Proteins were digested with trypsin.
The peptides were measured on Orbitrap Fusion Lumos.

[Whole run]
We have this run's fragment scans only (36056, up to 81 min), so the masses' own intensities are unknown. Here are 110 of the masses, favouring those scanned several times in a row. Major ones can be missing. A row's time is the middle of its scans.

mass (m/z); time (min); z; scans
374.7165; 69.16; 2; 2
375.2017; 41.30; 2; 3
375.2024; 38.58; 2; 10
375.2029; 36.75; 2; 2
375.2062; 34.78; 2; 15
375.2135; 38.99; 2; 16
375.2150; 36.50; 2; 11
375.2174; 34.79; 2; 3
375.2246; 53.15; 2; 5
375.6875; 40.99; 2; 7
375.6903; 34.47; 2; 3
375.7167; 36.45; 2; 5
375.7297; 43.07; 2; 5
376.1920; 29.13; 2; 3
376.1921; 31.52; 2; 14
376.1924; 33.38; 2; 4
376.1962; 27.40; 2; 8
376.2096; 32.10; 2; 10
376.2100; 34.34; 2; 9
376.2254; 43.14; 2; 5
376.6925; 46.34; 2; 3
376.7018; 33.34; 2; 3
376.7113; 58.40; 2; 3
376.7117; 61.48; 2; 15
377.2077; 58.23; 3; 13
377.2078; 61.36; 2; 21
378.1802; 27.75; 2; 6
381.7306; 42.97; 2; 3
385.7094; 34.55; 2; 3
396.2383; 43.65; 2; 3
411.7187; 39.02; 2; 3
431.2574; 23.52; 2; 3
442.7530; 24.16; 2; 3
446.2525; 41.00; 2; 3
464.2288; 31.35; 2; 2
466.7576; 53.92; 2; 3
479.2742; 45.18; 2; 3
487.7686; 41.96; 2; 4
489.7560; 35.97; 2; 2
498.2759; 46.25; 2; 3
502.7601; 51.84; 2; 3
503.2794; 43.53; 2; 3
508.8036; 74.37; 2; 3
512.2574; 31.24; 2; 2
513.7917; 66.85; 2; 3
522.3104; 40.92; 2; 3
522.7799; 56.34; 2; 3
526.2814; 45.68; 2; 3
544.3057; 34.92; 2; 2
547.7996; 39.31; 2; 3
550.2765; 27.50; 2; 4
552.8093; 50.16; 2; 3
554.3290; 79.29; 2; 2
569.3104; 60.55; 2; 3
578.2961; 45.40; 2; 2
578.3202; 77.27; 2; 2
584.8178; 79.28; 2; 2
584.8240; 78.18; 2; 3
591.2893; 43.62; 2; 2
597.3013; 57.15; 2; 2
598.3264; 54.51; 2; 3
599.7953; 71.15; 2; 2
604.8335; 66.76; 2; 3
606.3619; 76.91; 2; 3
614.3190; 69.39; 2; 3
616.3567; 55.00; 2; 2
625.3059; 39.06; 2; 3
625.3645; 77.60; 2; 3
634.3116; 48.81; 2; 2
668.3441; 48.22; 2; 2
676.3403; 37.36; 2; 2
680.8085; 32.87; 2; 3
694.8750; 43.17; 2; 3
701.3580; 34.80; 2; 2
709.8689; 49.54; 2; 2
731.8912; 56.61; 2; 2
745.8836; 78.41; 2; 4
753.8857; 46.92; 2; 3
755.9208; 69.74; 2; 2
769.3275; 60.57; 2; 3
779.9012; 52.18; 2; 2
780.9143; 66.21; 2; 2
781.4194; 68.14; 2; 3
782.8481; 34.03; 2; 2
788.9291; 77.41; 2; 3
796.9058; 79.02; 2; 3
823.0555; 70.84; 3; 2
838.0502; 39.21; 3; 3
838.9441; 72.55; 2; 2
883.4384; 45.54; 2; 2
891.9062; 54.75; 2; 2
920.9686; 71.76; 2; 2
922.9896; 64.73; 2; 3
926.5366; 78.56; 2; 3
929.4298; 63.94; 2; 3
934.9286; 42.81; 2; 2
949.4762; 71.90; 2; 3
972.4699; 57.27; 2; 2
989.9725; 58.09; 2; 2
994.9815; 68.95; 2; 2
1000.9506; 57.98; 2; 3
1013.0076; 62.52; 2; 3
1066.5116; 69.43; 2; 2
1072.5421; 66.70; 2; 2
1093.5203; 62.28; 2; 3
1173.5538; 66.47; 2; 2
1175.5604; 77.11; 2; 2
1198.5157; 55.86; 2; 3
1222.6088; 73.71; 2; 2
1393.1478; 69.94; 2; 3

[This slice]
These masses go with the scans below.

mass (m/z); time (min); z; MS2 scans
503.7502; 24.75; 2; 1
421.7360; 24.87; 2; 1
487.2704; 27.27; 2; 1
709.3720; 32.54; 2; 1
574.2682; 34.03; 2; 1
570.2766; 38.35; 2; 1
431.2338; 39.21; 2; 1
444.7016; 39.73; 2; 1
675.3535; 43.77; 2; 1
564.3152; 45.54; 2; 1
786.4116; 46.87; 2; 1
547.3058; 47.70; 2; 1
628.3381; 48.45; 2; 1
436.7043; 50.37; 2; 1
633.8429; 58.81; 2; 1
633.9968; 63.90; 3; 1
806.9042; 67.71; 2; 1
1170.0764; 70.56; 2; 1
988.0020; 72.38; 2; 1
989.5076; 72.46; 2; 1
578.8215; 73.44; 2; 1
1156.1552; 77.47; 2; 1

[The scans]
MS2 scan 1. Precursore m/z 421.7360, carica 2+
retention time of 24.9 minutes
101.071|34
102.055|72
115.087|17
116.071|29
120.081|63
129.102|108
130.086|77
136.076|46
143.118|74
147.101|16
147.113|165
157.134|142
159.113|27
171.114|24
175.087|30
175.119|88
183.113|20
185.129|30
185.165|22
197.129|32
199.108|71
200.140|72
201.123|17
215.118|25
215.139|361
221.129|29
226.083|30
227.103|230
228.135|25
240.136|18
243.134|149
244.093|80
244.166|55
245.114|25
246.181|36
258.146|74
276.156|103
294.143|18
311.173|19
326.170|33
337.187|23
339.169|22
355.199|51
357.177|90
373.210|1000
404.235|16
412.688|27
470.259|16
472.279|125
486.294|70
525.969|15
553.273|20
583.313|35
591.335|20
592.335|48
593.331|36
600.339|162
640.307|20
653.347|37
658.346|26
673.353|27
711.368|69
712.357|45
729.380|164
Sequences that fit:
* LENIPEK 0.99
What each peak is:
101.071|34 (?)
102.055|72 (imm(E))
115.087|17 (?)
116.071|29 (?)
120.081|63 (?)
129.102|108 (y_1-H2O)
130.086|77 (y_1-NH3)
136.076|46 (?)
143.118|74 (?)
147.101|16 (?)
147.113|165 (y_1)
157.134|142 (?)
159.113|27 (?)
171.114|24 (?)
175.087|30 (?)
175.119|88 (?)
183.113|20 (?)
185.129|30 (?)
185.165|22 (?)
197.129|32 (?)
199.108|71 (int(PE-CO))
200.140|72 (int(NI-CO))
201.123|17 (?)
215.118|25 (?)
215.139|361 (a_2)
221.129|29 (?)
226.083|30 (int(EN-H2O))
227.103|230 (int(PE))
228.135|25 (int(NI))
240.136|18 (?)
243.134|149 (b_2)
244.093|80 (int(EN))
244.166|55 (?)
245.114|25 (?)
246.181|36 (?)
258.146|74 (y_2-H2O)
276.156|103 (y_2)
294.143|18 (?)
311.173|19 (?)
326.170|33 (?)
337.187|23 (?)
339.169|22 (b_3-H2O)
355.199|51 (y_3-H2O)
357.177|90 (b_3)
373.210|1000 (y_3)
404.235|16 (?)
412.688|27 (?)
470.259|16 (b_4)
472.279|125 (?)
486.294|70 (y_4)
525.969|15 (?)
553.273|20 (?)
583.313|35 (y_5-NH3)
591.335|20 (?)
592.335|48 (?)
593.331|36 (?)
600.339|162 (y_5)
640.307|20 (?)
653.347|37 (?)
658.346|26 (?)
673.353|27 (?)
711.368|69 (y_6-H2O)
712.357|45 (y_6-NH3)
729.380|164 (y_6)

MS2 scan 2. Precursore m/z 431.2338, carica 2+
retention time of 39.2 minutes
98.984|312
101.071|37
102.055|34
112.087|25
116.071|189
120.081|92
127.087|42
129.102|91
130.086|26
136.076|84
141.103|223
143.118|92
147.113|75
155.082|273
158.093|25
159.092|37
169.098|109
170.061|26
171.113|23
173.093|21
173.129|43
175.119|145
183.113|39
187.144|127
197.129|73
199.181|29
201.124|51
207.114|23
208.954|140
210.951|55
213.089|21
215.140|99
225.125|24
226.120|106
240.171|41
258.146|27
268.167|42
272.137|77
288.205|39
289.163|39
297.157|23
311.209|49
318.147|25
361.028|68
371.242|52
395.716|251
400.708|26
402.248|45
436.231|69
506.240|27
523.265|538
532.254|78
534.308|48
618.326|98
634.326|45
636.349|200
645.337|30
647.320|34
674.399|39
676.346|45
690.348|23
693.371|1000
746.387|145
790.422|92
Sequences that fit:
* APGISFNR 0.99
What each peak is:
98.984|312 (?)
101.071|37 (?)
102.055|34 (?)
112.087|25 (imm(R-NH3))
116.071|189 (?)
120.081|92 (imm(F))
127.087|42 (int(PG-CO))
129.102|91 (?)
130.086|26 (?)
136.076|84 (?)
141.103|223 (a_2)
143.118|92 (int(GI-CO))
147.113|75 (?)
155.082|273 (int(PG))
158.093|25 (y_1-NH3)
159.092|37 (?)
169.098|109 (b_2)
170.061|26 (?)
171.113|23 (int(GI))
173.093|21 (?)
173.129|43 (int(IS-CO))
175.119|145 (y_1)
183.113|39 (int(IS-H2O))
187.144|127 (?)
197.129|73 (?)
199.181|29 (?)
201.124|51 (int(IS))
207.114|23 (?)
208.954|140 (?)
210.951|55 (?)
213.089|21 (?)
215.140|99 (?)
225.125|24 (?)
226.120|106 (b_3)
240.171|41 (?)
258.146|27 (int(GIS))
268.167|42 (int(PGI))
272.137|77 (y_2-NH3)
288.205|39 (?)
289.163|39 (y_2)
297.157|23 (?)
311.209|49 (?)
318.147|25 (?)
361.028|68 (?)
371.242|52 (?)
395.716|251 (y_7++)
400.708|26 (?)
402.248|45 (?)
436.231|69 (y_3)
506.240|27 (y_4-NH3)
523.265|538 (y_4)
532.254|78 (?)
534.308|48 (?)
618.326|98 (?)
634.326|45 (?)
636.349|200 (y_5)
645.337|30 (?)
647.320|34 (?)
674.399|39 (?)
676.346|45 (y_6-NH3)
690.348|23 (?)
693.371|1000 (y_6)
746.387|145 (?)
790.422|92 (y_7)

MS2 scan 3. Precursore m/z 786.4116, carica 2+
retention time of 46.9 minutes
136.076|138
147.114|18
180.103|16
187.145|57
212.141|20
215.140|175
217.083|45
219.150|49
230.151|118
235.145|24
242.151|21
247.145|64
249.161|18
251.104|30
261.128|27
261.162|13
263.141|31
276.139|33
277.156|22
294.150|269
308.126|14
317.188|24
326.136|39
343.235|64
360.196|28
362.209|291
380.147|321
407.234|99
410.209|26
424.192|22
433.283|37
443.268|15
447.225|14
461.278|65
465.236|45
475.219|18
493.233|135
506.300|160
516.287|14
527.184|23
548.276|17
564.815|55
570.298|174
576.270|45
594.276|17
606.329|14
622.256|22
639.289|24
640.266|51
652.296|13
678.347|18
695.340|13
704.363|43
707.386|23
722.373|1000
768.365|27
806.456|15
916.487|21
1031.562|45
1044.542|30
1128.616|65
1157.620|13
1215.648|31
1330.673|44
Sequences that fit:
* IQDSPPQVSFIGQR 0.90
What each peak is:
136.076|138 (?)
147.114|18 (?)
180.103|16 (?)
187.145|57 (?)
212.141|20 (?)
215.140|175 (?)
217.083|45 (?)
219.150|49 (?)
230.151|118 (?)
235.145|24 (?)
242.151|21 (b_2)
247.145|64 (?)
249.161|18 (?)
251.104|30 (?)
261.128|27 (?)
261.162|13 (?)
263.141|31 (?)
276.139|33 (?)
277.156|22 (?)
294.150|269 (?)
308.126|14 (?)
317.188|24 (?)
326.136|39 (?)
343.235|64 (?)
360.196|28 (y_3)
362.209|291 (?)
380.147|321 (?)
407.234|99 (?)
410.209|26 (?)
424.192|22 (?)
433.283|37 (?)
443.268|15 (?)
447.225|14 (?)
461.278|65 (?)
465.236|45 (?)
475.219|18 (?)
493.233|135 (?)
506.300|160 (?)
516.287|14 (y_9++)
527.184|23 (?)
548.276|17 (?)
564.815|55 (y_10++)
570.298|174 (?)
576.270|45 (?)
594.276|17 (?)
606.329|14 (?)
622.256|22 (?)
639.289|24 (?)
640.266|51 (?)
652.296|13 (?)
678.347|18 (?)
695.340|13 (?)
704.363|43 (?)
707.386|23 (y_6)
722.373|1000 (?)
768.365|27 (?)
806.456|15 (y_7)
916.487|21 (y_8-H2O)
1031.562|45 (y_9)
1044.542|30 (?)
1128.616|65 (y_10)
1157.620|13 (?)
1215.648|31 (y_11)
1330.673|44 (y_12)

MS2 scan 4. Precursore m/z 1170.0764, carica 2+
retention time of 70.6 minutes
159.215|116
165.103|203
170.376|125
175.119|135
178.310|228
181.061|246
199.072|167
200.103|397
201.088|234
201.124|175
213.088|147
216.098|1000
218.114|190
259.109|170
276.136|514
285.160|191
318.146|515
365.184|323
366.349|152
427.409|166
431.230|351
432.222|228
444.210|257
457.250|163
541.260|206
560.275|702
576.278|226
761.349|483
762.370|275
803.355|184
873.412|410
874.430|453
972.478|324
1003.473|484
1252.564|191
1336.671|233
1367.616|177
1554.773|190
Sequences that fit:
* SQLDPGYLEPLGEGSFGQVFQA 0.90
What each peak is:
159.215|116 (?)
165.103|203 (?)
170.376|125 (?)
175.119|135 (?)
178.310|228 (?)
181.061|246 (?)
199.072|167 (b_2-NH3)
200.103|397 (y_2-H2O)
201.088|234 (y_2-NH3)
201.124|175 (?)
213.088|147 (?)
216.098|1000 (b_2)
218.114|190 (y_2)
259.109|170 (?)
276.136|514 (?)
285.160|191 (?)
318.146|515 (int(PGY))
365.184|323 (y_3)
366.349|152 (?)
427.409|166 (?)
431.230|351 (int(PGYL))
432.222|228 (int(FGQV))
444.210|257 (b_4)
457.250|163 (?)
541.260|206 (b_5)
560.275|702 (int(PGYLE))
576.278|226 (?)
761.349|483 (b_7)
762.370|275 (?)
803.355|184 (?)
873.412|410 (?)
874.430|453 (b_8)
972.478|324 (?)
1003.473|484 (b_9)
1252.564|191 (?)
1336.671|233 (y_13)
1367.616|177 (?)
1554.773|190 (?)

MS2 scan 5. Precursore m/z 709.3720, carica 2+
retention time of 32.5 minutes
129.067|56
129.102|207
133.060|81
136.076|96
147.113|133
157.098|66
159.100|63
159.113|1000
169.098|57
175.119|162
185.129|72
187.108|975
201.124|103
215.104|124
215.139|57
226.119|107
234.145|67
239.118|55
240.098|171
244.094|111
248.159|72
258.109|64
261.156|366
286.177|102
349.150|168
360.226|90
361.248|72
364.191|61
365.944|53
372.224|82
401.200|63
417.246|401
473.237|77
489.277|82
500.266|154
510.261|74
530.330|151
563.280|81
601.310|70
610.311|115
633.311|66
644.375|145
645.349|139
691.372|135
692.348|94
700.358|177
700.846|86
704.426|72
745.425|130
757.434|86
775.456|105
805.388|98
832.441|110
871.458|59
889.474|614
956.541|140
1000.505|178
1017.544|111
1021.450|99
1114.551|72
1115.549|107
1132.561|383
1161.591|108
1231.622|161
Sequences that fit:
* SVVDQGSTNLGVNK 0.99
What each peak is:
129.067|56 (?)
129.102|207 (y_1-H2O)
133.060|81 (?)
136.076|96 (?)
147.113|133 (y_1)
157.098|66 (int(GV))
159.100|63 (?)
159.113|1000 (a_2)
169.098|57 (b_2-H2O)
175.119|162 (?)
185.129|72 (?)
187.108|975 (b_2)
201.124|103 (?)
215.104|124 (int(VD))
215.139|57 (?)
226.119|107 (?)
234.145|67 (?)
239.118|55 (?)
240.098|171 (?)
244.094|111 (int(DQ))
248.159|72 (?)
258.109|64 (?)
261.156|366 (y_2)
286.177|102 (b_3)
349.150|168 (?)
360.226|90 (y_3)
361.248|72 (?)
364.191|61 (?)
365.944|53 (?)
372.224|82 (?)
401.200|63 (b_4)
417.246|401 (y_4)
473.237|77 (?)
489.277|82 (?)
500.266|154 (y_10-H2O++)
510.261|74 (?)
530.330|151 (y_5)
563.280|81 (?)
601.310|70 (?)
610.311|115 (?)
633.311|66 (?)
644.375|145 (y_6)
645.349|139 (?)
691.372|135 (?)
692.348|94 (?)
700.358|177 (prec-H2O++)
700.846|86 (prec-NH3++)
704.426|72 (?)
745.425|130 (y_7)
757.434|86 (?)
775.456|105 (?)
805.388|98 (?)
832.441|110 (?)
871.458|59 (y_9-H2O)
889.474|614 (y_9)
956.541|140 (?)
1000.505|178 (y_10-NH3)
1017.544|111 (y_10)
1021.450|99 (?)
1114.551|72 (y_11-H2O)
1115.549|107 (y_11-NH3)
1132.561|383 (y_11)
1161.591|108 (?)
1231.622|161 (y_12)

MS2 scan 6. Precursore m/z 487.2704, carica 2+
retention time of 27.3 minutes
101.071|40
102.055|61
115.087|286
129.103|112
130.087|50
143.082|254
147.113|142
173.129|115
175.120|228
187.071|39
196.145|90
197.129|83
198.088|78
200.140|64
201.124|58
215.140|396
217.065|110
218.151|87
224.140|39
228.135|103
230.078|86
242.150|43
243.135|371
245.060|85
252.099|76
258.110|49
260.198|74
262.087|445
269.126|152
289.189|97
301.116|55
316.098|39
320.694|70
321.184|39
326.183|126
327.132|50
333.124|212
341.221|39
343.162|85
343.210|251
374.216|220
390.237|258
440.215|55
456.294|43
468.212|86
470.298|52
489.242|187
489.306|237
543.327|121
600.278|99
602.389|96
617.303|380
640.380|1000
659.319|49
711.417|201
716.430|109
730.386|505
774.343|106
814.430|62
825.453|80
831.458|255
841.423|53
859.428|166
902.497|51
Sequences that fit:
* AADNLVTAAK 0.99
What each peak is:
101.071|40 (?)
102.055|61 (?)
115.087|286 (a_2)
129.103|112 (y_1-H2O)
130.087|50 (y_1-NH3)
143.082|254 (b_2)
147.113|142 (y_1)
173.129|115 (?)
175.120|228 (?)
187.071|39 (?)
196.145|90 (?)
197.129|83 (?)
198.088|78 (?)
200.140|64 (y_2-H2O)
201.124|58 (y_2-NH3)
215.140|396 (?)
217.065|110 (?)
218.151|87 (y_2)
224.140|39 (?)
228.135|103 (?)
230.078|86 (?)
242.150|43 (?)
243.135|371 (?)
245.060|85 (?)
252.099|76 (?)
258.110|49 (b_3)
260.198|74 (?)
262.087|445 (?)
269.126|152 (?)
289.189|97 (y_3)
301.116|55 (int(ADN))
316.098|39 (?)
320.694|70 (?)
321.184|39 (?)
326.183|126 (?)
327.132|50 (?)
333.124|212 (?)
341.221|39 (?)
343.162|85 (int(DNL))
343.210|251 (?)
374.216|220 (?)
390.237|258 (y_4)
440.215|55 (?)
456.294|43 (?)
468.212|86 (b_5-NH3)
470.298|52 (?)
489.242|187 (?)
489.306|237 (y_5)
543.327|121 (?)
600.278|99 (?)
602.389|96 (y_6)
617.303|380 (?)
640.380|1000 (?)
659.319|49 (?)
711.417|201 (?)
716.430|109 (y_7)
730.386|505 (?)
774.343|106 (?)
814.430|62 (y_8-NH3)
825.453|80 (?)
831.458|255 (y_8)
841.423|53 (?)
859.428|166 (?)
902.497|51 (y_9)

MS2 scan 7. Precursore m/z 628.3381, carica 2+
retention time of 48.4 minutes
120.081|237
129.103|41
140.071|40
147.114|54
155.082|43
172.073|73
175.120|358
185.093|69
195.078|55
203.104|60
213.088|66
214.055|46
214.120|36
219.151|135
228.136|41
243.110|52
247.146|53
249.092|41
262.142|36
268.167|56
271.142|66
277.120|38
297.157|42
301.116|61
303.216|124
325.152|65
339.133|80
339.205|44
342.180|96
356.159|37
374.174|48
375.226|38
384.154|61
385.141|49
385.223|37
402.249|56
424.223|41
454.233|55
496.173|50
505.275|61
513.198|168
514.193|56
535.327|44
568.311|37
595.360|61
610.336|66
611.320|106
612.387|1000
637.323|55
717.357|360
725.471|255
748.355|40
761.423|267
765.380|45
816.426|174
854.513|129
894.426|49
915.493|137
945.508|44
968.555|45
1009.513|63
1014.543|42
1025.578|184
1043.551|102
Sequences that fit:
* ETGNELPINLR 0.99
What each peak is:
120.081|237 (?)
129.103|41 (?)
140.071|40 (?)
147.114|54 (?)
155.082|43 (?)
172.073|73 (int(GN))
175.120|358 (y_1)
185.093|69 (?)
195.078|55 (?)
203.104|60 (a_2)
213.088|66 (b_2-H2O)
214.055|46 (?)
214.120|36 (?)
219.151|135 (?)
228.136|41 (int(IN))
243.110|52 (?)
247.146|53 (?)
249.092|41 (?)
262.142|36 (?)
268.167|56 (?)
271.142|66 (?)
277.120|38 (?)
297.157|42 (?)
301.116|61 (int(GNE))
303.216|124 (?)
325.152|65 (?)
339.133|80 (?)
339.205|44 (?)
342.180|96 (?)
356.159|37 (?)
374.174|48 (?)
375.226|38 (?)
384.154|61 (b_4-H2O)
385.141|49 (b_4-NH3)
385.223|37 (y_3-NH3)
402.249|56 (y_3)
424.223|41 (?)
454.233|55 (int(NELP))
496.173|50 (?)
505.275|61 (?)
513.198|168 (b_5-H2O)
514.193|56 (?)
535.327|44 (?)
568.311|37 (?)
595.360|61 (y_5-NH3)
610.336|66 (?)
611.320|106 (?)
612.387|1000 (y_5)
637.323|55 (?)
717.357|360 (?)
725.471|255 (y_6)
748.355|40 (?)
761.423|267 (?)
765.380|45 (?)
816.426|174 (?)
854.513|129 (y_7)
894.426|49 (?)
915.493|137 (?)
945.508|44 (?)
968.555|45 (y_8)
1009.513|63 (?)
1014.543|42 (?)
1025.578|184 (y_9)
1043.551|102 (?)

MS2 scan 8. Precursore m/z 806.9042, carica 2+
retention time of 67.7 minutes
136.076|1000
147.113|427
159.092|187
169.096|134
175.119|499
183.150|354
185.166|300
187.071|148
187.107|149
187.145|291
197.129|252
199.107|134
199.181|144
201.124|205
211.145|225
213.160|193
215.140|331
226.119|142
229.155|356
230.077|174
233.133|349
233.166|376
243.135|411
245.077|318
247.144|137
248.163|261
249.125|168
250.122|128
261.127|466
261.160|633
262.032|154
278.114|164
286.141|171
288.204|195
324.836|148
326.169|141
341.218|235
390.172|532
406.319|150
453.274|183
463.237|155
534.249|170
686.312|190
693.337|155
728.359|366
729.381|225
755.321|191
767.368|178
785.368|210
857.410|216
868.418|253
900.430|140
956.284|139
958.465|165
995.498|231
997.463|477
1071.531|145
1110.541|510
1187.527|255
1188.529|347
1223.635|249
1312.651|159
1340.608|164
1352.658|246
Sequences that fit:
* M[+15.9949]LEILELDTNSYR 0.99
What each peak is:
136.076|1000 (imm(Y))
147.113|427 (?)
159.092|187 (?)
169.096|134 (?)
175.119|499 (y_1)
183.150|354 (?)
185.166|300 (?)
187.071|148 (?)
187.107|149 (?)
187.145|291 (?)
197.129|252 (b_2-CH4SO)
199.107|134 (?)
199.181|144 (?)
201.124|205 (?)
211.145|225 (?)
213.160|193 (?)
215.140|331 (?)
226.119|142 (?)
229.155|356 (?)
230.077|174 (?)
233.133|349 (a_2)
233.166|376 (?)
243.135|411 (?)
245.077|318 (?)
247.144|137 (?)
248.163|261 (?)
249.125|168 (?)
250.122|128 (?)
261.127|466 (b_2)
261.160|633 (?)
262.032|154 (?)
278.114|164 (?)
286.141|171 (?)
288.204|195 (?)
324.836|148 (?)
326.169|141 (b_3-CH4SO)
341.218|235 (?)
390.172|532 (b_3)
406.319|150 (?)
453.274|183 (?)
463.237|155 (?)
534.249|170 (?)
686.312|190 (?)
693.337|155 (?)
728.359|366 (?)
729.381|225 (?)
755.321|191 (y_6)
767.368|178 (?)
785.368|210 (?)
857.410|216 (?)
868.418|253 (y_7)
900.430|140 (?)
956.284|139 (?)
958.465|165 (?)
995.498|231 (?)
997.463|477 (y_8)
1071.531|145 (?)
1110.541|510 (y_9)
1187.527|255 (?)
1188.529|347 (?)
1223.635|249 (y_10)
1312.651|159 (?)
1340.608|164 (?)
1352.658|246 (y_11)

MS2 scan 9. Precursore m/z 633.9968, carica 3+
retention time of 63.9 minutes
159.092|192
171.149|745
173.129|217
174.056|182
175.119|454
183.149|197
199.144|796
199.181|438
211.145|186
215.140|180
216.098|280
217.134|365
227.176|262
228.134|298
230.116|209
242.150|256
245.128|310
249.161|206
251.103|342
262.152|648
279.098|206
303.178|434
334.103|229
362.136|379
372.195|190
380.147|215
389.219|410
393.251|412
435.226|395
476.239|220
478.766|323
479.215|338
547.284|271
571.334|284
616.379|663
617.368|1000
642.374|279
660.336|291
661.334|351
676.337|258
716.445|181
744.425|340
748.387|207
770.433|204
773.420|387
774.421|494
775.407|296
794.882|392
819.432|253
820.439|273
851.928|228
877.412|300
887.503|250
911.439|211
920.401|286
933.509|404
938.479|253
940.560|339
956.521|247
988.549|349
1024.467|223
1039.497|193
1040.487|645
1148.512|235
Sequences that fit:
* VVLPSKQDIEDEAVDSR 0.99
What each peak is:
159.092|192 (?)
171.149|745 (a_2)
173.129|217 (?)
174.056|182 (?)
175.119|454 (y_1)
183.149|197 (?)
199.144|796 (b_2)
199.181|438 (?)
211.145|186 (?)
215.140|180 (?)
216.098|280 (?)
217.134|365 (?)
227.176|262 (?)
228.134|298 (?)
230.116|209 (y_4-NH3++)
242.150|256 (?)
245.128|310 (y_2-NH3)
249.161|206 (?)
251.103|342 (?)
262.152|648 (y_2)
279.098|206 (?)
303.178|434 (?)
334.103|229 (?)
362.136|379 (?)
372.195|190 (?)
380.147|215 (?)
389.219|410 (?)
393.251|412 (?)
435.226|395 (?)
476.239|220 (?)
478.766|323 (?)
479.215|338 (?)
547.284|271 (y_5)
571.334|284 (?)
616.379|663 (?)
617.368|1000 (?)
642.374|279 (?)
660.336|291 (?)
661.334|351 (?)
676.337|258 (y_6)
716.445|181 (?)
744.425|340 (?)
748.387|207 (?)
770.433|204 (?)
773.420|387 (?)
774.421|494 (?)
775.407|296 (?)
794.882|392 (y_14++)
819.432|253 (?)
820.439|273 (?)
851.928|228 (?)
877.412|300 (?)
887.503|250 (?)
911.439|211 (?)
920.401|286 (y_8)
933.509|404 (?)
938.479|253 (?)
940.560|339 (?)
956.521|247 (?)
988.549|349 (?)
1024.467|223 (?)
1039.497|193 (?)
1040.487|645 (?)
1148.512|235 (y_10)

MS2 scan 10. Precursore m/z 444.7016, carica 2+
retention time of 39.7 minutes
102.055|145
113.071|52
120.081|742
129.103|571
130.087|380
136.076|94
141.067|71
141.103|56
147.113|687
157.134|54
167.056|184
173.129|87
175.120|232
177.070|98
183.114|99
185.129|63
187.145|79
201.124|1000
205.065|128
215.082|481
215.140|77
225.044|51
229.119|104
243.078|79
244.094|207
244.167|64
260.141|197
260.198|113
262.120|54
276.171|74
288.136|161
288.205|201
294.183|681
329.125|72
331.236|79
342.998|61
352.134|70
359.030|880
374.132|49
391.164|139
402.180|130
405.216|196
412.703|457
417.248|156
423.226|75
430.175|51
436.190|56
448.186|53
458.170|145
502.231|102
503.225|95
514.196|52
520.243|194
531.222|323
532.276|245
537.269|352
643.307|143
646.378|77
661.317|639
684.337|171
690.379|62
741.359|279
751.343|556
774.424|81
Sequences that fit:
* M[+15.9949]GFNEFK 0.99
What each peak is:
102.055|145 (imm(E))
113.071|52 (?)
120.081|742 (imm(F))
129.103|571 (y_1-H2O)
130.087|380 (y_1-NH3)
136.076|94 (?)
141.067|71 (b_2-CH4SO)
141.103|56 (?)
147.113|687 (y_1)
157.134|54 (?)
167.056|184 (?)
173.129|87 (?)
175.120|232 (?)
177.070|98 (a_2)
183.114|99 (?)
185.129|63 (?)
187.145|79 (?)
201.124|1000 (?)
205.065|128 (b_2)
215.082|481 (?)
215.140|77 (?)
225.044|51 (?)
229.119|104 (?)
243.078|79 (?)
244.094|207 (?)
244.167|64 (?)
260.141|197 (?)
260.198|113 (?)
262.120|54 (?)
276.171|74 (y_2-H2O)
288.136|161 (b_3-CH4SO)
288.205|201 (?)
294.183|681 (y_2)
329.125|72 (?)
331.236|79 (?)
342.998|61 (?)
352.134|70 (b_3)
359.030|880 (?)
374.132|49 (?)
391.164|139 (int(FNE))
402.180|130 (b_4-CH4SO)
405.216|196 (y_3-H2O)
412.703|457 (prec-CH4SO++)
417.248|156 (?)
423.226|75 (y_3)
430.175|51 (?)
436.190|56 (prec-NH3++)
448.186|53 (int(GFNE))
458.170|145 (?)
502.231|102 (?)
503.225|95 (?)
514.196|52 (?)
520.243|194 (y_4-NH3)
531.222|323 (b_5-CH4SO)
532.276|245 (?)
537.269|352 (y_4)
643.307|143 (?)
646.378|77 (?)
661.317|639 (?)
684.337|171 (y_5)
690.379|62 (?)
741.359|279 (y_6)
751.343|556 (?)
774.424|81 (?)

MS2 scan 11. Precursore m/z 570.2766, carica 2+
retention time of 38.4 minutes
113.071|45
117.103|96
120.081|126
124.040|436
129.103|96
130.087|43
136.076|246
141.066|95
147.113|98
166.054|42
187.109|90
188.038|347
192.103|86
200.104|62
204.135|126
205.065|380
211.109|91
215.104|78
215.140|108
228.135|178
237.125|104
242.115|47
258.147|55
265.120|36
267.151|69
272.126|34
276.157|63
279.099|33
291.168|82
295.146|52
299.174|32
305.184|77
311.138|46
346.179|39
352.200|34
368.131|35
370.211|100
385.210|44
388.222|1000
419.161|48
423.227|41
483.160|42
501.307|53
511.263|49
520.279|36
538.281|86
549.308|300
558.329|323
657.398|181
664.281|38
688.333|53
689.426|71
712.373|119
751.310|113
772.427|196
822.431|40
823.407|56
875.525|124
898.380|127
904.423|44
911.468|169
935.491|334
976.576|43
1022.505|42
Sequences that fit:
* GM[+15.9949]YDVGLPSGK 0.99
What each peak is:
113.071|45 (?)
117.103|96 (?)
120.081|126 (?)
124.040|436 (?)
129.103|96 (y_1-H2O)
130.087|43 (y_1-NH3)
136.076|246 (imm(Y))
141.066|95 (b_2-CH4SO)
147.113|98 (y_1)
166.054|42 (?)
187.109|90 (y_2-NH3)
188.038|347 (?)
192.103|86 (?)
200.104|62 (?)
204.135|126 (y_2)
205.065|380 (b_2)
211.109|91 (?)
215.104|78 (int(DV))
215.140|108 (?)
228.135|178 (?)
237.125|104 (?)
242.115|47 (int(PSG))
258.147|55 (?)
265.120|36 (?)
267.151|69 (?)
272.126|34 (int(DVG))
276.157|63 (?)
279.099|33 (int(YD))
291.168|82 (y_3)
295.146|52 (?)
299.174|32 (?)
305.184|77 (?)
311.138|46 (?)
346.179|39 (?)
352.200|34 (?)
368.131|35 (b_3)
370.211|100 (y_4-H2O)
385.210|44 (int(DVGL))
388.222|1000 (y_4)
419.161|48 (b_4-CH4SO)
423.227|41 (?)
483.160|42 (b_4)
501.307|53 (y_5)
511.263|49 (?)
520.279|36 (?)
538.281|86 (prec-CH4SO++)
549.308|300 (?)
558.329|323 (y_6)
657.398|181 (y_7)
664.281|38 (?)
688.333|53 (b_7-CH4SO)
689.426|71 (?)
712.373|119 (?)
751.310|113 (?)
772.427|196 (y_8)
822.431|40 (?)
823.407|56 (?)
875.525|124 (?)
898.380|127 (?)
904.423|44 (?)
911.468|169 (?)
935.491|334 (y_9)
976.576|43 (?)
1022.505|42 (?)

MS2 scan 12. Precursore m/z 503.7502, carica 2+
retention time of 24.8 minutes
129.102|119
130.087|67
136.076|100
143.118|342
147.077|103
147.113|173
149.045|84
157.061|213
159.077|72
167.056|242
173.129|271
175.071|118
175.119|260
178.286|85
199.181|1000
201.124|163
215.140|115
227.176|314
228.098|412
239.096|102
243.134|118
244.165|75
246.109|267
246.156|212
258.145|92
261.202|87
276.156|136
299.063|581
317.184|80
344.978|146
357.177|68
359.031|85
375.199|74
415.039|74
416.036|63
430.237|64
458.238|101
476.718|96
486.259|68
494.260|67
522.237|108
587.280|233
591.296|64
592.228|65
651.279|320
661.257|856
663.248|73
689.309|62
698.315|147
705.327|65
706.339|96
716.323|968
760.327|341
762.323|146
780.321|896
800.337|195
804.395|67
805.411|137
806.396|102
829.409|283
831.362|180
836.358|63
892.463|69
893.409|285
Sequences that fit:
* LLEEM[+15.9949]EAR 0.99
What each peak is:
129.102|119 (?)
130.087|67 (?)
136.076|100 (?)
143.118|342 (?)
147.077|103 (?)
147.113|173 (?)
149.045|84 (?)
157.061|213 (?)
159.077|72 (?)
167.056|242 (?)
173.129|271 (?)
175.071|118 (?)
175.119|260 (y_1)
178.286|85 (?)
199.181|1000 (a_2)
201.124|163 (?)
215.140|115 (?)
227.176|314 (b_2)
228.098|412 (?)
239.096|102 (?)
243.134|118 (?)
244.165|75 (?)
246.109|267 (?)
246.156|212 (y_2)
258.145|92 (?)
261.202|87 (?)
276.156|136 (?)
299.063|581 (?)
317.184|80 (?)
344.978|146 (?)
357.177|68 (?)
359.031|85 (?)
375.199|74 (y_3)
415.039|74 (?)
416.036|63 (?)
430.237|64 (?)
458.238|101 (y_4-CH4SO)
476.718|96 (?)
486.259|68 (?)
494.260|67 (?)
522.237|108 (y_4)
587.280|233 (y_5-CH4SO)
591.296|64 (?)
592.228|65 (?)
651.279|320 (y_5)
661.257|856 (?)
663.248|73 (?)
689.309|62 (?)
698.315|147 (?)
705.327|65 (?)
706.339|96 (?)
716.323|968 (y_6-CH4SO)
760.327|341 (?)
762.323|146 (?)
780.321|896 (y_6)
800.337|195 (?)
804.395|67 (?)
805.411|137 (?)
806.396|102 (?)
829.409|283 (y_7-CH4SO)
831.362|180 (?)
836.358|63 (?)
892.463|69 (?)
893.409|285 (y_7)

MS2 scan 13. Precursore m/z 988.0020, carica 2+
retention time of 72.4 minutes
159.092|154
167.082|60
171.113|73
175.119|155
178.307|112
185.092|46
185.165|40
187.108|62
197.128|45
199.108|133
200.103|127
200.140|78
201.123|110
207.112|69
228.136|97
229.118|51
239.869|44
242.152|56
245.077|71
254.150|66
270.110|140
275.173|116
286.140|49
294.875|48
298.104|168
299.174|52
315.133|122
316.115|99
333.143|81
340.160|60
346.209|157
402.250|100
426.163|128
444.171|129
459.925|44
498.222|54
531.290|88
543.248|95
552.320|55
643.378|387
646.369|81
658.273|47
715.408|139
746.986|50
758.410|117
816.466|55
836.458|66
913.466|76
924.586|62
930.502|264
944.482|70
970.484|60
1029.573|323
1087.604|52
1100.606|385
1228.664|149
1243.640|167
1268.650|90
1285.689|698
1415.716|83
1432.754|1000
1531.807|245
Sequences that fit:
* EDAQVFGQAVNTALENLR 0.99
What each peak is:
159.092|154 (?)
167.082|60 (?)
171.113|73 (int(AV))
175.119|155 (y_1)
178.307|112 (?)
185.092|46 (?)
185.165|40 (?)
187.108|62 (?)
197.128|45 (?)
199.108|133 (?)
200.103|127 (int(AQ))
200.140|78 (int(QV-CO))
201.123|110 (?)
207.112|69 (?)
228.136|97 (int(QV))
229.118|51 (?)
239.869|44 (?)
242.152|56 (?)
245.077|71 (b_2)
254.150|66 (?)
270.110|140 (?)
275.173|116 (?)
286.140|49 (?)
294.875|48 (?)
298.104|168 (b_3-H2O)
299.174|52 (int(AQV))
315.133|122 (int(DAQ))
316.115|99 (b_3)
333.143|81 (?)
340.160|60 (?)
346.209|157 (?)
402.250|100 (y_3)
426.163|128 (b_4-H2O)
444.171|129 (b_4)
459.925|44 (?)
498.222|54 (?)
531.290|88 (y_4)
543.248|95 (b_5)
552.320|55 (?)
643.378|387 (?)
646.369|81 (?)
658.273|47 (?)
715.408|139 (y_6)
746.986|50 (?)
758.410|117 (?)
816.466|55 (y_7)
836.458|66 (?)
913.466|76 (y_8-NH3)
924.586|62 (?)
930.502|264 (y_8)
944.482|70 (?)
970.484|60 (?)
1029.573|323 (y_9)
1087.604|52 (?)
1100.606|385 (y_10)
1228.664|149 (y_11)
1243.640|167 (?)
1268.650|90 (y_12-NH3)
1285.689|698 (y_12)
1415.716|83 (y_13-NH3)
1432.754|1000 (y_13)
1531.807|245 (y_14)

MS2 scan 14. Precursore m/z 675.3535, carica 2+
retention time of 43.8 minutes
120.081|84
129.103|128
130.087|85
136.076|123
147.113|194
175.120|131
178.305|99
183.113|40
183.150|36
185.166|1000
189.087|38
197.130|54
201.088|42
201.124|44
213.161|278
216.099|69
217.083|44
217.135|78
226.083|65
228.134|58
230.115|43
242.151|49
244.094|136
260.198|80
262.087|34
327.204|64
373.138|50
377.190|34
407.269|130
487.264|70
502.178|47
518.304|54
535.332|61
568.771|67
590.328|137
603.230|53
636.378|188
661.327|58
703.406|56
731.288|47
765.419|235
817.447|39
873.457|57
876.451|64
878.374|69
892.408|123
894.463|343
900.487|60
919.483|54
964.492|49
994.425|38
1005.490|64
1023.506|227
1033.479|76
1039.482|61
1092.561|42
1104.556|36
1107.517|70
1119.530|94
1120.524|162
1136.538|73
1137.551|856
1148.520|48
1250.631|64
Sequences that fit:
* VINEEETQFLK 0.99
What each peak is:
120.081|84 (imm(F))
129.103|128 (y_1-H2O)
130.087|85 (y_1-NH3)
136.076|123 (?)
147.113|194 (y_1)
175.120|131 (?)
178.305|99 (?)
183.113|40 (?)
183.150|36 (?)
185.166|1000 (a_2)
189.087|38 (?)
197.130|54 (?)
201.088|42 (?)
201.124|44 (?)
213.161|278 (b_2)
216.099|69 (int(NE-CO))
217.083|44 (?)
217.135|78 (?)
226.083|65 (int(NE-H2O))
228.134|58 (int(IN))
230.115|43 (int(TQ))
242.151|49 (?)
244.094|136 (int(NE))
260.198|80 (y_2)
262.087|34 (?)
327.204|64 (b_3)
373.138|50 (int(NEE))
377.190|34 (?)
407.269|130 (y_3)
487.264|70 (?)
502.178|47 (int(NEEE))
518.304|54 (y_4-NH3)
535.332|61 (y_4)
568.771|67 (?)
590.328|137 (?)
603.230|53 (?)
636.378|188 (y_5)
661.327|58 (?)
703.406|56 (?)
731.288|47 (?)
765.419|235 (y_6)
817.447|39 (?)
873.457|57 (?)
876.451|64 (y_7-H2O)
878.374|69 (?)
892.408|123 (?)
894.463|343 (y_7)
900.487|60 (?)
919.483|54 (?)
964.492|49 (?)
994.425|38 (?)
1005.490|64 (y_8-H2O)
1023.506|227 (y_8)
1033.479|76 (?)
1039.482|61 (?)
1092.561|42 (?)
1104.556|36 (?)
1107.517|70 (?)
1119.530|94 (y_9-H2O)
1120.524|162 (y_9-NH3)
1136.538|73 (?)
1137.551|856 (y_9)
1148.520|48 (?)
1250.631|64 (y_10)

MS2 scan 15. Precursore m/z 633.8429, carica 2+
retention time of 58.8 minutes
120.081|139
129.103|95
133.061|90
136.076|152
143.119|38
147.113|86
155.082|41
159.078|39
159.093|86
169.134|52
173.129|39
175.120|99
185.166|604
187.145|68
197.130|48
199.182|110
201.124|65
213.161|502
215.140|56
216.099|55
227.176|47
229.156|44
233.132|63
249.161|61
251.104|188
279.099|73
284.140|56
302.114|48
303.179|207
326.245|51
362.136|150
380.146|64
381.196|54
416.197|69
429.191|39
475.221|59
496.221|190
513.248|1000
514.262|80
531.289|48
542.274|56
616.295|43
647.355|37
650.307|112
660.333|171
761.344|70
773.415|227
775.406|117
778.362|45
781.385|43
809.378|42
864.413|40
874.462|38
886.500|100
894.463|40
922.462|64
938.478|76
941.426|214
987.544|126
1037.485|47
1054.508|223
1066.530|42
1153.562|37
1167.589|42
Sequences that fit:
* VLLYQHPPWN 0.99
What each peak is:
120.081|139 (?)
129.103|95 (?)
133.061|90 (y_1)
136.076|152 (imm(Y))
143.119|38 (?)
147.113|86 (?)
155.082|41 (?)
159.078|39 (?)
159.093|86 (imm(W))
169.134|52 (?)
173.129|39 (?)
175.120|99 (?)
185.166|604 (a_2)
187.145|68 (?)
197.130|48 (?)
199.182|110 (int(LL-CO))
201.124|65 (?)
213.161|502 (b_2)
215.140|56 (?)
216.099|55 (?)
227.176|47 (int(LL))
229.156|44 (?)
233.132|63 (?)
249.161|61 (?)
251.104|188 (?)
279.099|73 (?)
284.140|56 (int(PW))
302.114|48 (y_2-NH3)
303.179|207 (?)
326.245|51 (b_3)
362.136|150 (?)
380.146|64 (?)
381.196|54 (int(PPW))
416.197|69 (y_3)
429.191|39 (int(YQH))
475.221|59 (?)
496.221|190 (y_4-NH3)
513.248|1000 (y_4)
514.262|80 (?)
531.289|48 (?)
542.274|56 (int(LYQH))
616.295|43 (?)
647.355|37 (?)
650.307|112 (y_5)
660.333|171 (?)
761.344|70 (y_6-NH3)
773.415|227 (?)
775.406|117 (?)
778.362|45 (y_6)
781.385|43 (?)
809.378|42 (?)
864.413|40 (?)
874.462|38 (?)
886.500|100 (?)
894.463|40 (?)
922.462|64 (?)
938.478|76 (?)
941.426|214 (y_7)
987.544|126 (?)
1037.485|47 (y_8-NH3)
1054.508|223 (y_8)
1066.530|42 (?)
1153.562|37 (?)
1167.589|42 (y_9)

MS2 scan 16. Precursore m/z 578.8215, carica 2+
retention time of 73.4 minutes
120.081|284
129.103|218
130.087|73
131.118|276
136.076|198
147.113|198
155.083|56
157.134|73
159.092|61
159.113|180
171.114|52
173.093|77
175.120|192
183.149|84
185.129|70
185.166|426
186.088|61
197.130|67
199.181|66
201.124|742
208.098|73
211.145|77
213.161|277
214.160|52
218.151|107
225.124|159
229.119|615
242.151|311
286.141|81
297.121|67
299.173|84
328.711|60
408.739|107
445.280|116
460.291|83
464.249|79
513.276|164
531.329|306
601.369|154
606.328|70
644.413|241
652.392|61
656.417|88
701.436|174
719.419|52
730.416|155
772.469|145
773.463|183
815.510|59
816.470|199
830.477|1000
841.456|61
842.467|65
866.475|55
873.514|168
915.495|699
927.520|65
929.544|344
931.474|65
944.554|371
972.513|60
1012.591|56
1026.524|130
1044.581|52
Sequences that fit: not identified

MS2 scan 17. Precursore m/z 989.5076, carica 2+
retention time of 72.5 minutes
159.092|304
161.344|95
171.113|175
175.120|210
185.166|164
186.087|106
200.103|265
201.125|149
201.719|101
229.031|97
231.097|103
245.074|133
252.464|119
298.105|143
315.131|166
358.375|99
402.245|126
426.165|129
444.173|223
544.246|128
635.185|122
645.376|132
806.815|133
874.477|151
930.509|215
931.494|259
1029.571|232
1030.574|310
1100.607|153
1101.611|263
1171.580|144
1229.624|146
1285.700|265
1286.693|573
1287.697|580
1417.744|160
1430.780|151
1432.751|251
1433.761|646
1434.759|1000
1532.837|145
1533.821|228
Sequences that fit:
* EDAQVFGQAVNTALENLR via the M+3 peak 0.95
What each peak is:
159.092|304 (?)
161.344|95 (?)
171.113|175 (?)
175.120|210 (y_1)
185.166|164 (?)
186.087|106 (?)
200.103|265 (?)
201.125|149 (?)
201.719|101 (?)
229.031|97 (?)
231.097|103 (?)
245.074|133 (b_2)
252.464|119 (?)
298.105|143 (b_3-H2O)
315.131|166 (int(DAQ))
358.375|99 (?)
402.245|126 (y_3)
426.165|129 (b_4-H2O)
444.173|223 (b_4)
544.246|128 (?)
635.185|122 (?)
645.376|132 (?)
806.815|133 (?)
874.477|151 (?)
930.509|215 (y_8)
931.494|259 (?)
1029.571|232 (y_9)
1030.574|310 (y_9 iso1)
1100.607|153 (y_10)
1101.611|263 (y_10 iso1)
1171.580|144 (?)
1229.624|146 (?)
1285.700|265 (y_12)
1286.693|573 (y_12 iso1)
1287.697|580 (y_12 iso2)
1417.744|160 (?)
1430.780|151 (?)
1432.751|251 (y_13)
1433.761|646 (y_13 iso1)
1434.759|1000 (y_13 iso2)
1532.837|145 (?)
1533.821|228 (?)

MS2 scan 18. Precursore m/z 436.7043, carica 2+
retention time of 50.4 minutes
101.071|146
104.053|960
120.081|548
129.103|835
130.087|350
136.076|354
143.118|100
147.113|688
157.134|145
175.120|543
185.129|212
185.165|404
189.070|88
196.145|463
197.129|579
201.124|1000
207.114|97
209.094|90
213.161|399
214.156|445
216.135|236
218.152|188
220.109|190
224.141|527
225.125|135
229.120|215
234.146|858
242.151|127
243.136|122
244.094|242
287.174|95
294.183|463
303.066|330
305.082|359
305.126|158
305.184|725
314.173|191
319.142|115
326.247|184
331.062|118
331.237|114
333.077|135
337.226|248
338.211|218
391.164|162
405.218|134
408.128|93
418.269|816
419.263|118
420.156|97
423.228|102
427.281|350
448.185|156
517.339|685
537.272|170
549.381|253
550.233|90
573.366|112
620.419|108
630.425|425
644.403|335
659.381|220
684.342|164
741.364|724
Compared with scan 10, this peptide measures about 15.99 Da lighter. Shared peaks include scan 10's y_1, y_2, y_3, y_4, y_5 and y_6. Moved by the same mass: that scan's b_2 to 189.070.
Sequences that fit:
* MGFNEFK 0.99
What each peak is:
101.071|146 (?)
104.053|960 (imm(M))
120.081|548 (imm(F))
129.103|835 (y_1-H2O)
130.087|350 (y_1-NH3)
136.076|354 (?)
143.118|100 (?)
147.113|688 (y_1)
157.134|145 (?)
175.120|543 (?)
185.129|212 (?)
185.165|404 (?)
189.070|88 (b_2)
196.145|463 (?)
197.129|579 (?)
201.124|1000 (?)
207.114|97 (?)
209.094|90 (?)
213.161|399 (?)
214.156|445 (?)
216.135|236 (?)
218.152|188 (?)
220.109|190 (?)
224.141|527 (?)
225.125|135 (?)
229.120|215 (?)
234.146|858 (?)
242.151|127 (?)
243.136|122 (?)
244.094|242 (?)
287.174|95 (?)
294.183|463 (y_2)
303.066|330 (?)
305.082|359 (?)
305.126|158 (?)
305.184|725 (?)
314.173|191 (?)
319.142|115 (int(GFN))
326.247|184 (?)
331.062|118 (?)
331.237|114 (?)
333.077|135 (?)
337.226|248 (?)
338.211|218 (?)
391.164|162 (int(FNE))
405.218|134 (y_3-H2O)
408.128|93 (?)
418.269|816 (?)
419.263|118 (?)
420.156|97 (?)
423.228|102 (y_3)
427.281|350 (?)
448.185|156 (int(GFNE))
517.339|685 (?)
537.272|170 (y_4)
549.381|253 (?)
550.233|90 (?)
573.366|112 (?)
620.419|108 (?)
630.425|425 (?)
644.403|335 (?)
659.381|220 (?)
684.342|164 (y_5)
741.364|724 (y_6)

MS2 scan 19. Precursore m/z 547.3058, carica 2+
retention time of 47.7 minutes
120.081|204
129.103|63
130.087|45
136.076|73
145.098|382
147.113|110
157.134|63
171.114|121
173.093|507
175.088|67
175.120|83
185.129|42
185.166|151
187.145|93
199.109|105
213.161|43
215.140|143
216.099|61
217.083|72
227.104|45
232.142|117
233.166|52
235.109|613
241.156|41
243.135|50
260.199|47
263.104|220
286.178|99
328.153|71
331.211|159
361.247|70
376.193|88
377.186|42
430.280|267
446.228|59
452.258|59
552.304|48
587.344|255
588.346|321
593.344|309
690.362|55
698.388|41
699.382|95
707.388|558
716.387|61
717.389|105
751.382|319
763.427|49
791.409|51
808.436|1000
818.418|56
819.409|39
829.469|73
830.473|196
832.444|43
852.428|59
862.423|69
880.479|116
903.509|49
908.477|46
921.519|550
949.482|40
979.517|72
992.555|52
Sequences that fit:
* TALTNYVVGR 0.99
What each peak is:
120.081|204 (?)
129.103|63 (?)
130.087|45 (?)
136.076|73 (imm(Y))
145.098|382 (a_2)
147.113|110 (?)
157.134|63 (int(AL-CO))
171.114|121 (?)
173.093|507 (b_2)
175.088|67 (?)
175.120|83 (y_1)
185.129|42 (int(AL))
185.166|151 (?)
187.145|93 (int(LT-CO))
199.109|105 (?)
213.161|43 (?)
215.140|143 (int(LT))
216.099|61 (int(TN))
217.083|72 (?)
227.104|45 (?)
232.142|117 (y_2)
233.166|52 (?)
235.109|613 (?)
241.156|41 (?)
243.135|50 (?)
260.199|47 (?)
263.104|220 (?)
286.178|99 (b_3)
328.153|71 (?)
331.211|159 (y_3)
361.247|70 (?)
376.193|88 (?)
377.186|42 (int(NYV))
430.280|267 (y_4)
446.228|59 (?)
452.258|59 (y_8-H2O++)
552.304|48 (?)
587.344|255 (?)
588.346|321 (?)
593.344|309 (y_5)
690.362|55 (y_6-NH3)
698.388|41 (?)
699.382|95 (?)
707.388|558 (y_6)
716.387|61 (?)
717.389|105 (?)
751.382|319 (?)
763.427|49 (?)
791.409|51 (y_7-NH3)
808.436|1000 (y_7)
818.418|56 (?)
819.409|39 (?)
829.469|73 (?)
830.473|196 (?)
832.444|43 (?)
852.428|59 (?)
862.423|69 (?)
880.479|116 (?)
903.509|49 (y_8-H2O)
908.477|46 (?)
921.519|550 (y_8)
949.482|40 (?)
979.517|72 (?)
992.555|52 (y_9)

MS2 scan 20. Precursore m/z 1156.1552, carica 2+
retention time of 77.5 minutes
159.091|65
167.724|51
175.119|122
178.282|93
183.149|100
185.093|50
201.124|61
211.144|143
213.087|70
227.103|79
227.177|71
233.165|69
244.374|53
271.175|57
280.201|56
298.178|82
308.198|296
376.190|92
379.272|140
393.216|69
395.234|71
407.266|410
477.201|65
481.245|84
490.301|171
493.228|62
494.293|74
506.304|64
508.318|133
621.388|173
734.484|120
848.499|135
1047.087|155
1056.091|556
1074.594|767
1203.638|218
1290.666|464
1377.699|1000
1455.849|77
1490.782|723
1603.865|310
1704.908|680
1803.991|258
Sequences that fit:
* LSPPLVTLLSSEPEVQYVALR 0.99
What each peak is:
159.091|65 (?)
167.724|51 (?)
175.119|122 (y_1)
178.282|93 (?)
183.149|100 (int(PL-CO))
185.093|50 (int(SP))
201.124|61 (b_2)
211.144|143 (int(PL))
213.087|70 (?)
227.103|79 (int(EP))
227.177|71 (int(LL))
233.165|69 (?)
244.374|53 (?)
271.175|57 (y_2-NH3)
280.201|56 (?)
298.178|82 (b_3)
308.198|296 (int(PPL))
376.190|92 (?)
379.272|140 (?)
393.216|69 (?)
395.234|71 (b_4)
407.266|410 (int(PPLV))
477.201|65 (?)
481.245|84 (?)
490.301|171 (b_5-H2O)
493.228|62 (?)
494.293|74 (?)
506.304|64 (?)
508.318|133 (b_5)
621.388|173 (?)
734.484|120 (?)
848.499|135 (y_7)
1047.087|155 (y_19-H2O++)
1056.091|556 (y_19++)
1074.594|767 (y_9)
1203.638|218 (y_10)
1290.666|464 (y_11)
1377.699|1000 (y_12)
1455.849|77 (?)
1490.782|723 (y_13)
1603.865|310 (y_14)
1704.908|680 (y_15)
1803.991|258 (y_16)

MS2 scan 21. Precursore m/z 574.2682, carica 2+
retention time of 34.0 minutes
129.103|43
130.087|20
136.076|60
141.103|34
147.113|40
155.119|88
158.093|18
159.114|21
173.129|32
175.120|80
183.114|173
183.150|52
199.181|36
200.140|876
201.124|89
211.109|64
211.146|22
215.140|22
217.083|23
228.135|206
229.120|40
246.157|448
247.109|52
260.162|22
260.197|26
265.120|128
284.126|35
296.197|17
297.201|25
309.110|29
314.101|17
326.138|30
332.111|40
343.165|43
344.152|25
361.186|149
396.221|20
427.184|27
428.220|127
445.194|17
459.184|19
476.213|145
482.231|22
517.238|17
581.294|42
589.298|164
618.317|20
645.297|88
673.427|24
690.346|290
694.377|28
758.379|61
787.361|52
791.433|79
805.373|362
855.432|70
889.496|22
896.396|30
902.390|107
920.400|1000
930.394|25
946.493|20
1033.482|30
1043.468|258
Sequences that fit:
* NLDDTIDDAR 0.99
What each peak is:
129.103|43 (?)
130.087|20 (?)
136.076|60 (?)
141.103|34 (?)
147.113|40 (?)
155.119|88 (?)
158.093|18 (y_1-NH3)
159.114|21 (?)
173.129|32 (?)
175.120|80 (y_1)
183.114|173 (?)
183.150|52 (?)
199.181|36 (?)
200.140|876 (a_2)
201.124|89 (int(LD-CO))
211.109|64 (b_2-NH3)
211.146|22 (?)
215.140|22 (int(TI))
217.083|23 (int(DT))
228.135|206 (b_2)
229.120|40 (int(LD))
246.157|448 (y_2)
247.109|52 (?)
260.162|22 (?)
260.197|26 (?)
265.120|128 (?)
284.126|35 (?)
296.197|17 (?)
297.201|25 (?)
309.110|29 (?)
314.101|17 (int(DDT-H2O))
326.138|30 (b_3-NH3)
332.111|40 (int(DDT))
343.165|43 (b_3)
344.152|25 (?)
361.186|149 (y_3)
396.221|20 (?)
427.184|27 (?)
428.220|127 (?)
445.194|17 (int(LDDT))
459.184|19 (y_4-NH3)
476.213|145 (y_4)
482.231|22 (?)
517.238|17 (?)
581.294|42 (?)
589.298|164 (y_5)
618.317|20 (?)
645.297|88 (?)
673.427|24 (?)
690.346|290 (y_6)
694.377|28 (?)
758.379|61 (?)
787.361|52 (?)
791.433|79 (?)
805.373|362 (y_7)
855.432|70 (?)
889.496|22 (?)
896.396|30 (?)
902.390|107 (?)
920.400|1000 (y_8)
930.394|25 (?)
946.493|20 (?)
1033.482|30 (y_9)
1043.468|258 (?)

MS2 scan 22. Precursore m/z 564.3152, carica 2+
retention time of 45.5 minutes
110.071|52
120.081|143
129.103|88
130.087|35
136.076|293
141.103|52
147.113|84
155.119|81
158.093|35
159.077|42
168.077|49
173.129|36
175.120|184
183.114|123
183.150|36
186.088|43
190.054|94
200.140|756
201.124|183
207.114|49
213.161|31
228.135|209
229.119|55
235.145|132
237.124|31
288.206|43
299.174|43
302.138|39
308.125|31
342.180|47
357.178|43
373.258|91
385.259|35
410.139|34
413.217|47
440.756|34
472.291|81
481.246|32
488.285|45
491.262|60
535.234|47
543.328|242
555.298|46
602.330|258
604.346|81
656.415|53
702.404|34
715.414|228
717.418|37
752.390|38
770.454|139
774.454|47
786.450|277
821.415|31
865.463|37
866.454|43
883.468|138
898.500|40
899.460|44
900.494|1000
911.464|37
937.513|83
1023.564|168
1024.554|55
Sequences that fit:
* NINAINDVVR 0.99
What each peak is:
110.071|52 (?)
120.081|143 (?)
129.103|88 (?)
130.087|35 (?)
136.076|293 (?)
141.103|52 (?)
147.113|84 (?)
155.119|81 (?)
158.093|35 (y_1-NH3)
159.077|42 (?)
168.077|49 (?)
173.129|36 (?)
175.120|184 (y_1)
183.114|123 (?)
183.150|36 (?)
186.088|43 (int(NA))
190.054|94 (?)
200.140|756 (a_2)
201.124|183 (?)
207.114|49 (?)
213.161|31 (?)
228.135|209 (b_2)
229.119|55 (?)
235.145|132 (?)
237.124|31 (?)
288.206|43 (?)
299.174|43 (int(INA))
302.138|39 (?)
308.125|31 (?)
342.180|47 (b_3)
357.178|43 (?)
373.258|91 (y_3)
385.259|35 (?)
410.139|34 (?)
413.217|47 (b_4)
440.756|34 (?)
472.291|81 (?)
481.246|32 (?)
488.285|45 (y_4)
491.262|60 (?)
535.234|47 (?)
543.328|242 (?)
555.298|46 (?)
602.330|258 (y_5)
604.346|81 (?)
656.415|53 (?)
702.404|34 (?)
715.414|228 (y_6)
717.418|37 (?)
752.390|38 (?)
770.454|139 (?)
774.454|47 (?)
786.450|277 (y_7)
821.415|31 (?)
865.463|37 (?)
866.454|43 (?)
883.468|138 (y_8-NH3)
898.500|40 (?)
899.460|44 (?)
900.494|1000 (y_8)
911.464|37 (?)
937.513|83 (?)
1023.564|168 (?)
1024.554|55 (?)

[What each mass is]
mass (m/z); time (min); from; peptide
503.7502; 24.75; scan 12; LLEEM[+15.9949]EAR
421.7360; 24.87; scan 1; LENIPEK
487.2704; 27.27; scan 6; AADNLVTAAK
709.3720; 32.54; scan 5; SVVDQGSTNLGVNK
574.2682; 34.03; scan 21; NLDDTIDDAR
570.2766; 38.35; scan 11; GM[+15.9949]YDVGLPSGK
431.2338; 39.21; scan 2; APGISFNR
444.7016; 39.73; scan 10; M[+15.9949]GFNEFK
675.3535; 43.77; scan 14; VINEEETQFLK
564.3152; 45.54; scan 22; NINAINDVVR
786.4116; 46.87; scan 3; IQDSPPQVSFIGQR
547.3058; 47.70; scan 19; TALTNYVVGR
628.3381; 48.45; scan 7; ETGNELPINLR
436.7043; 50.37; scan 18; MGFNEFK
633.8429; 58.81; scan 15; VLLYQHPPWN
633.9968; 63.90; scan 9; VVLPSKQDIEDEAVDSR
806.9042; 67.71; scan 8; M[+15.9949]LEILELDTNSYR
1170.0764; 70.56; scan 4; SQLDPGYLEPLGEGSFGQVFQA
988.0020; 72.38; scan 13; EDAQVFGQAVNTALENLR
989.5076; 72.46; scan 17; EDAQVFGQAVNTALENLR via the M+3 peak
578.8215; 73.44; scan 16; unassigned
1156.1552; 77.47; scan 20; LSPPLVTLLSSEPEVQYVALR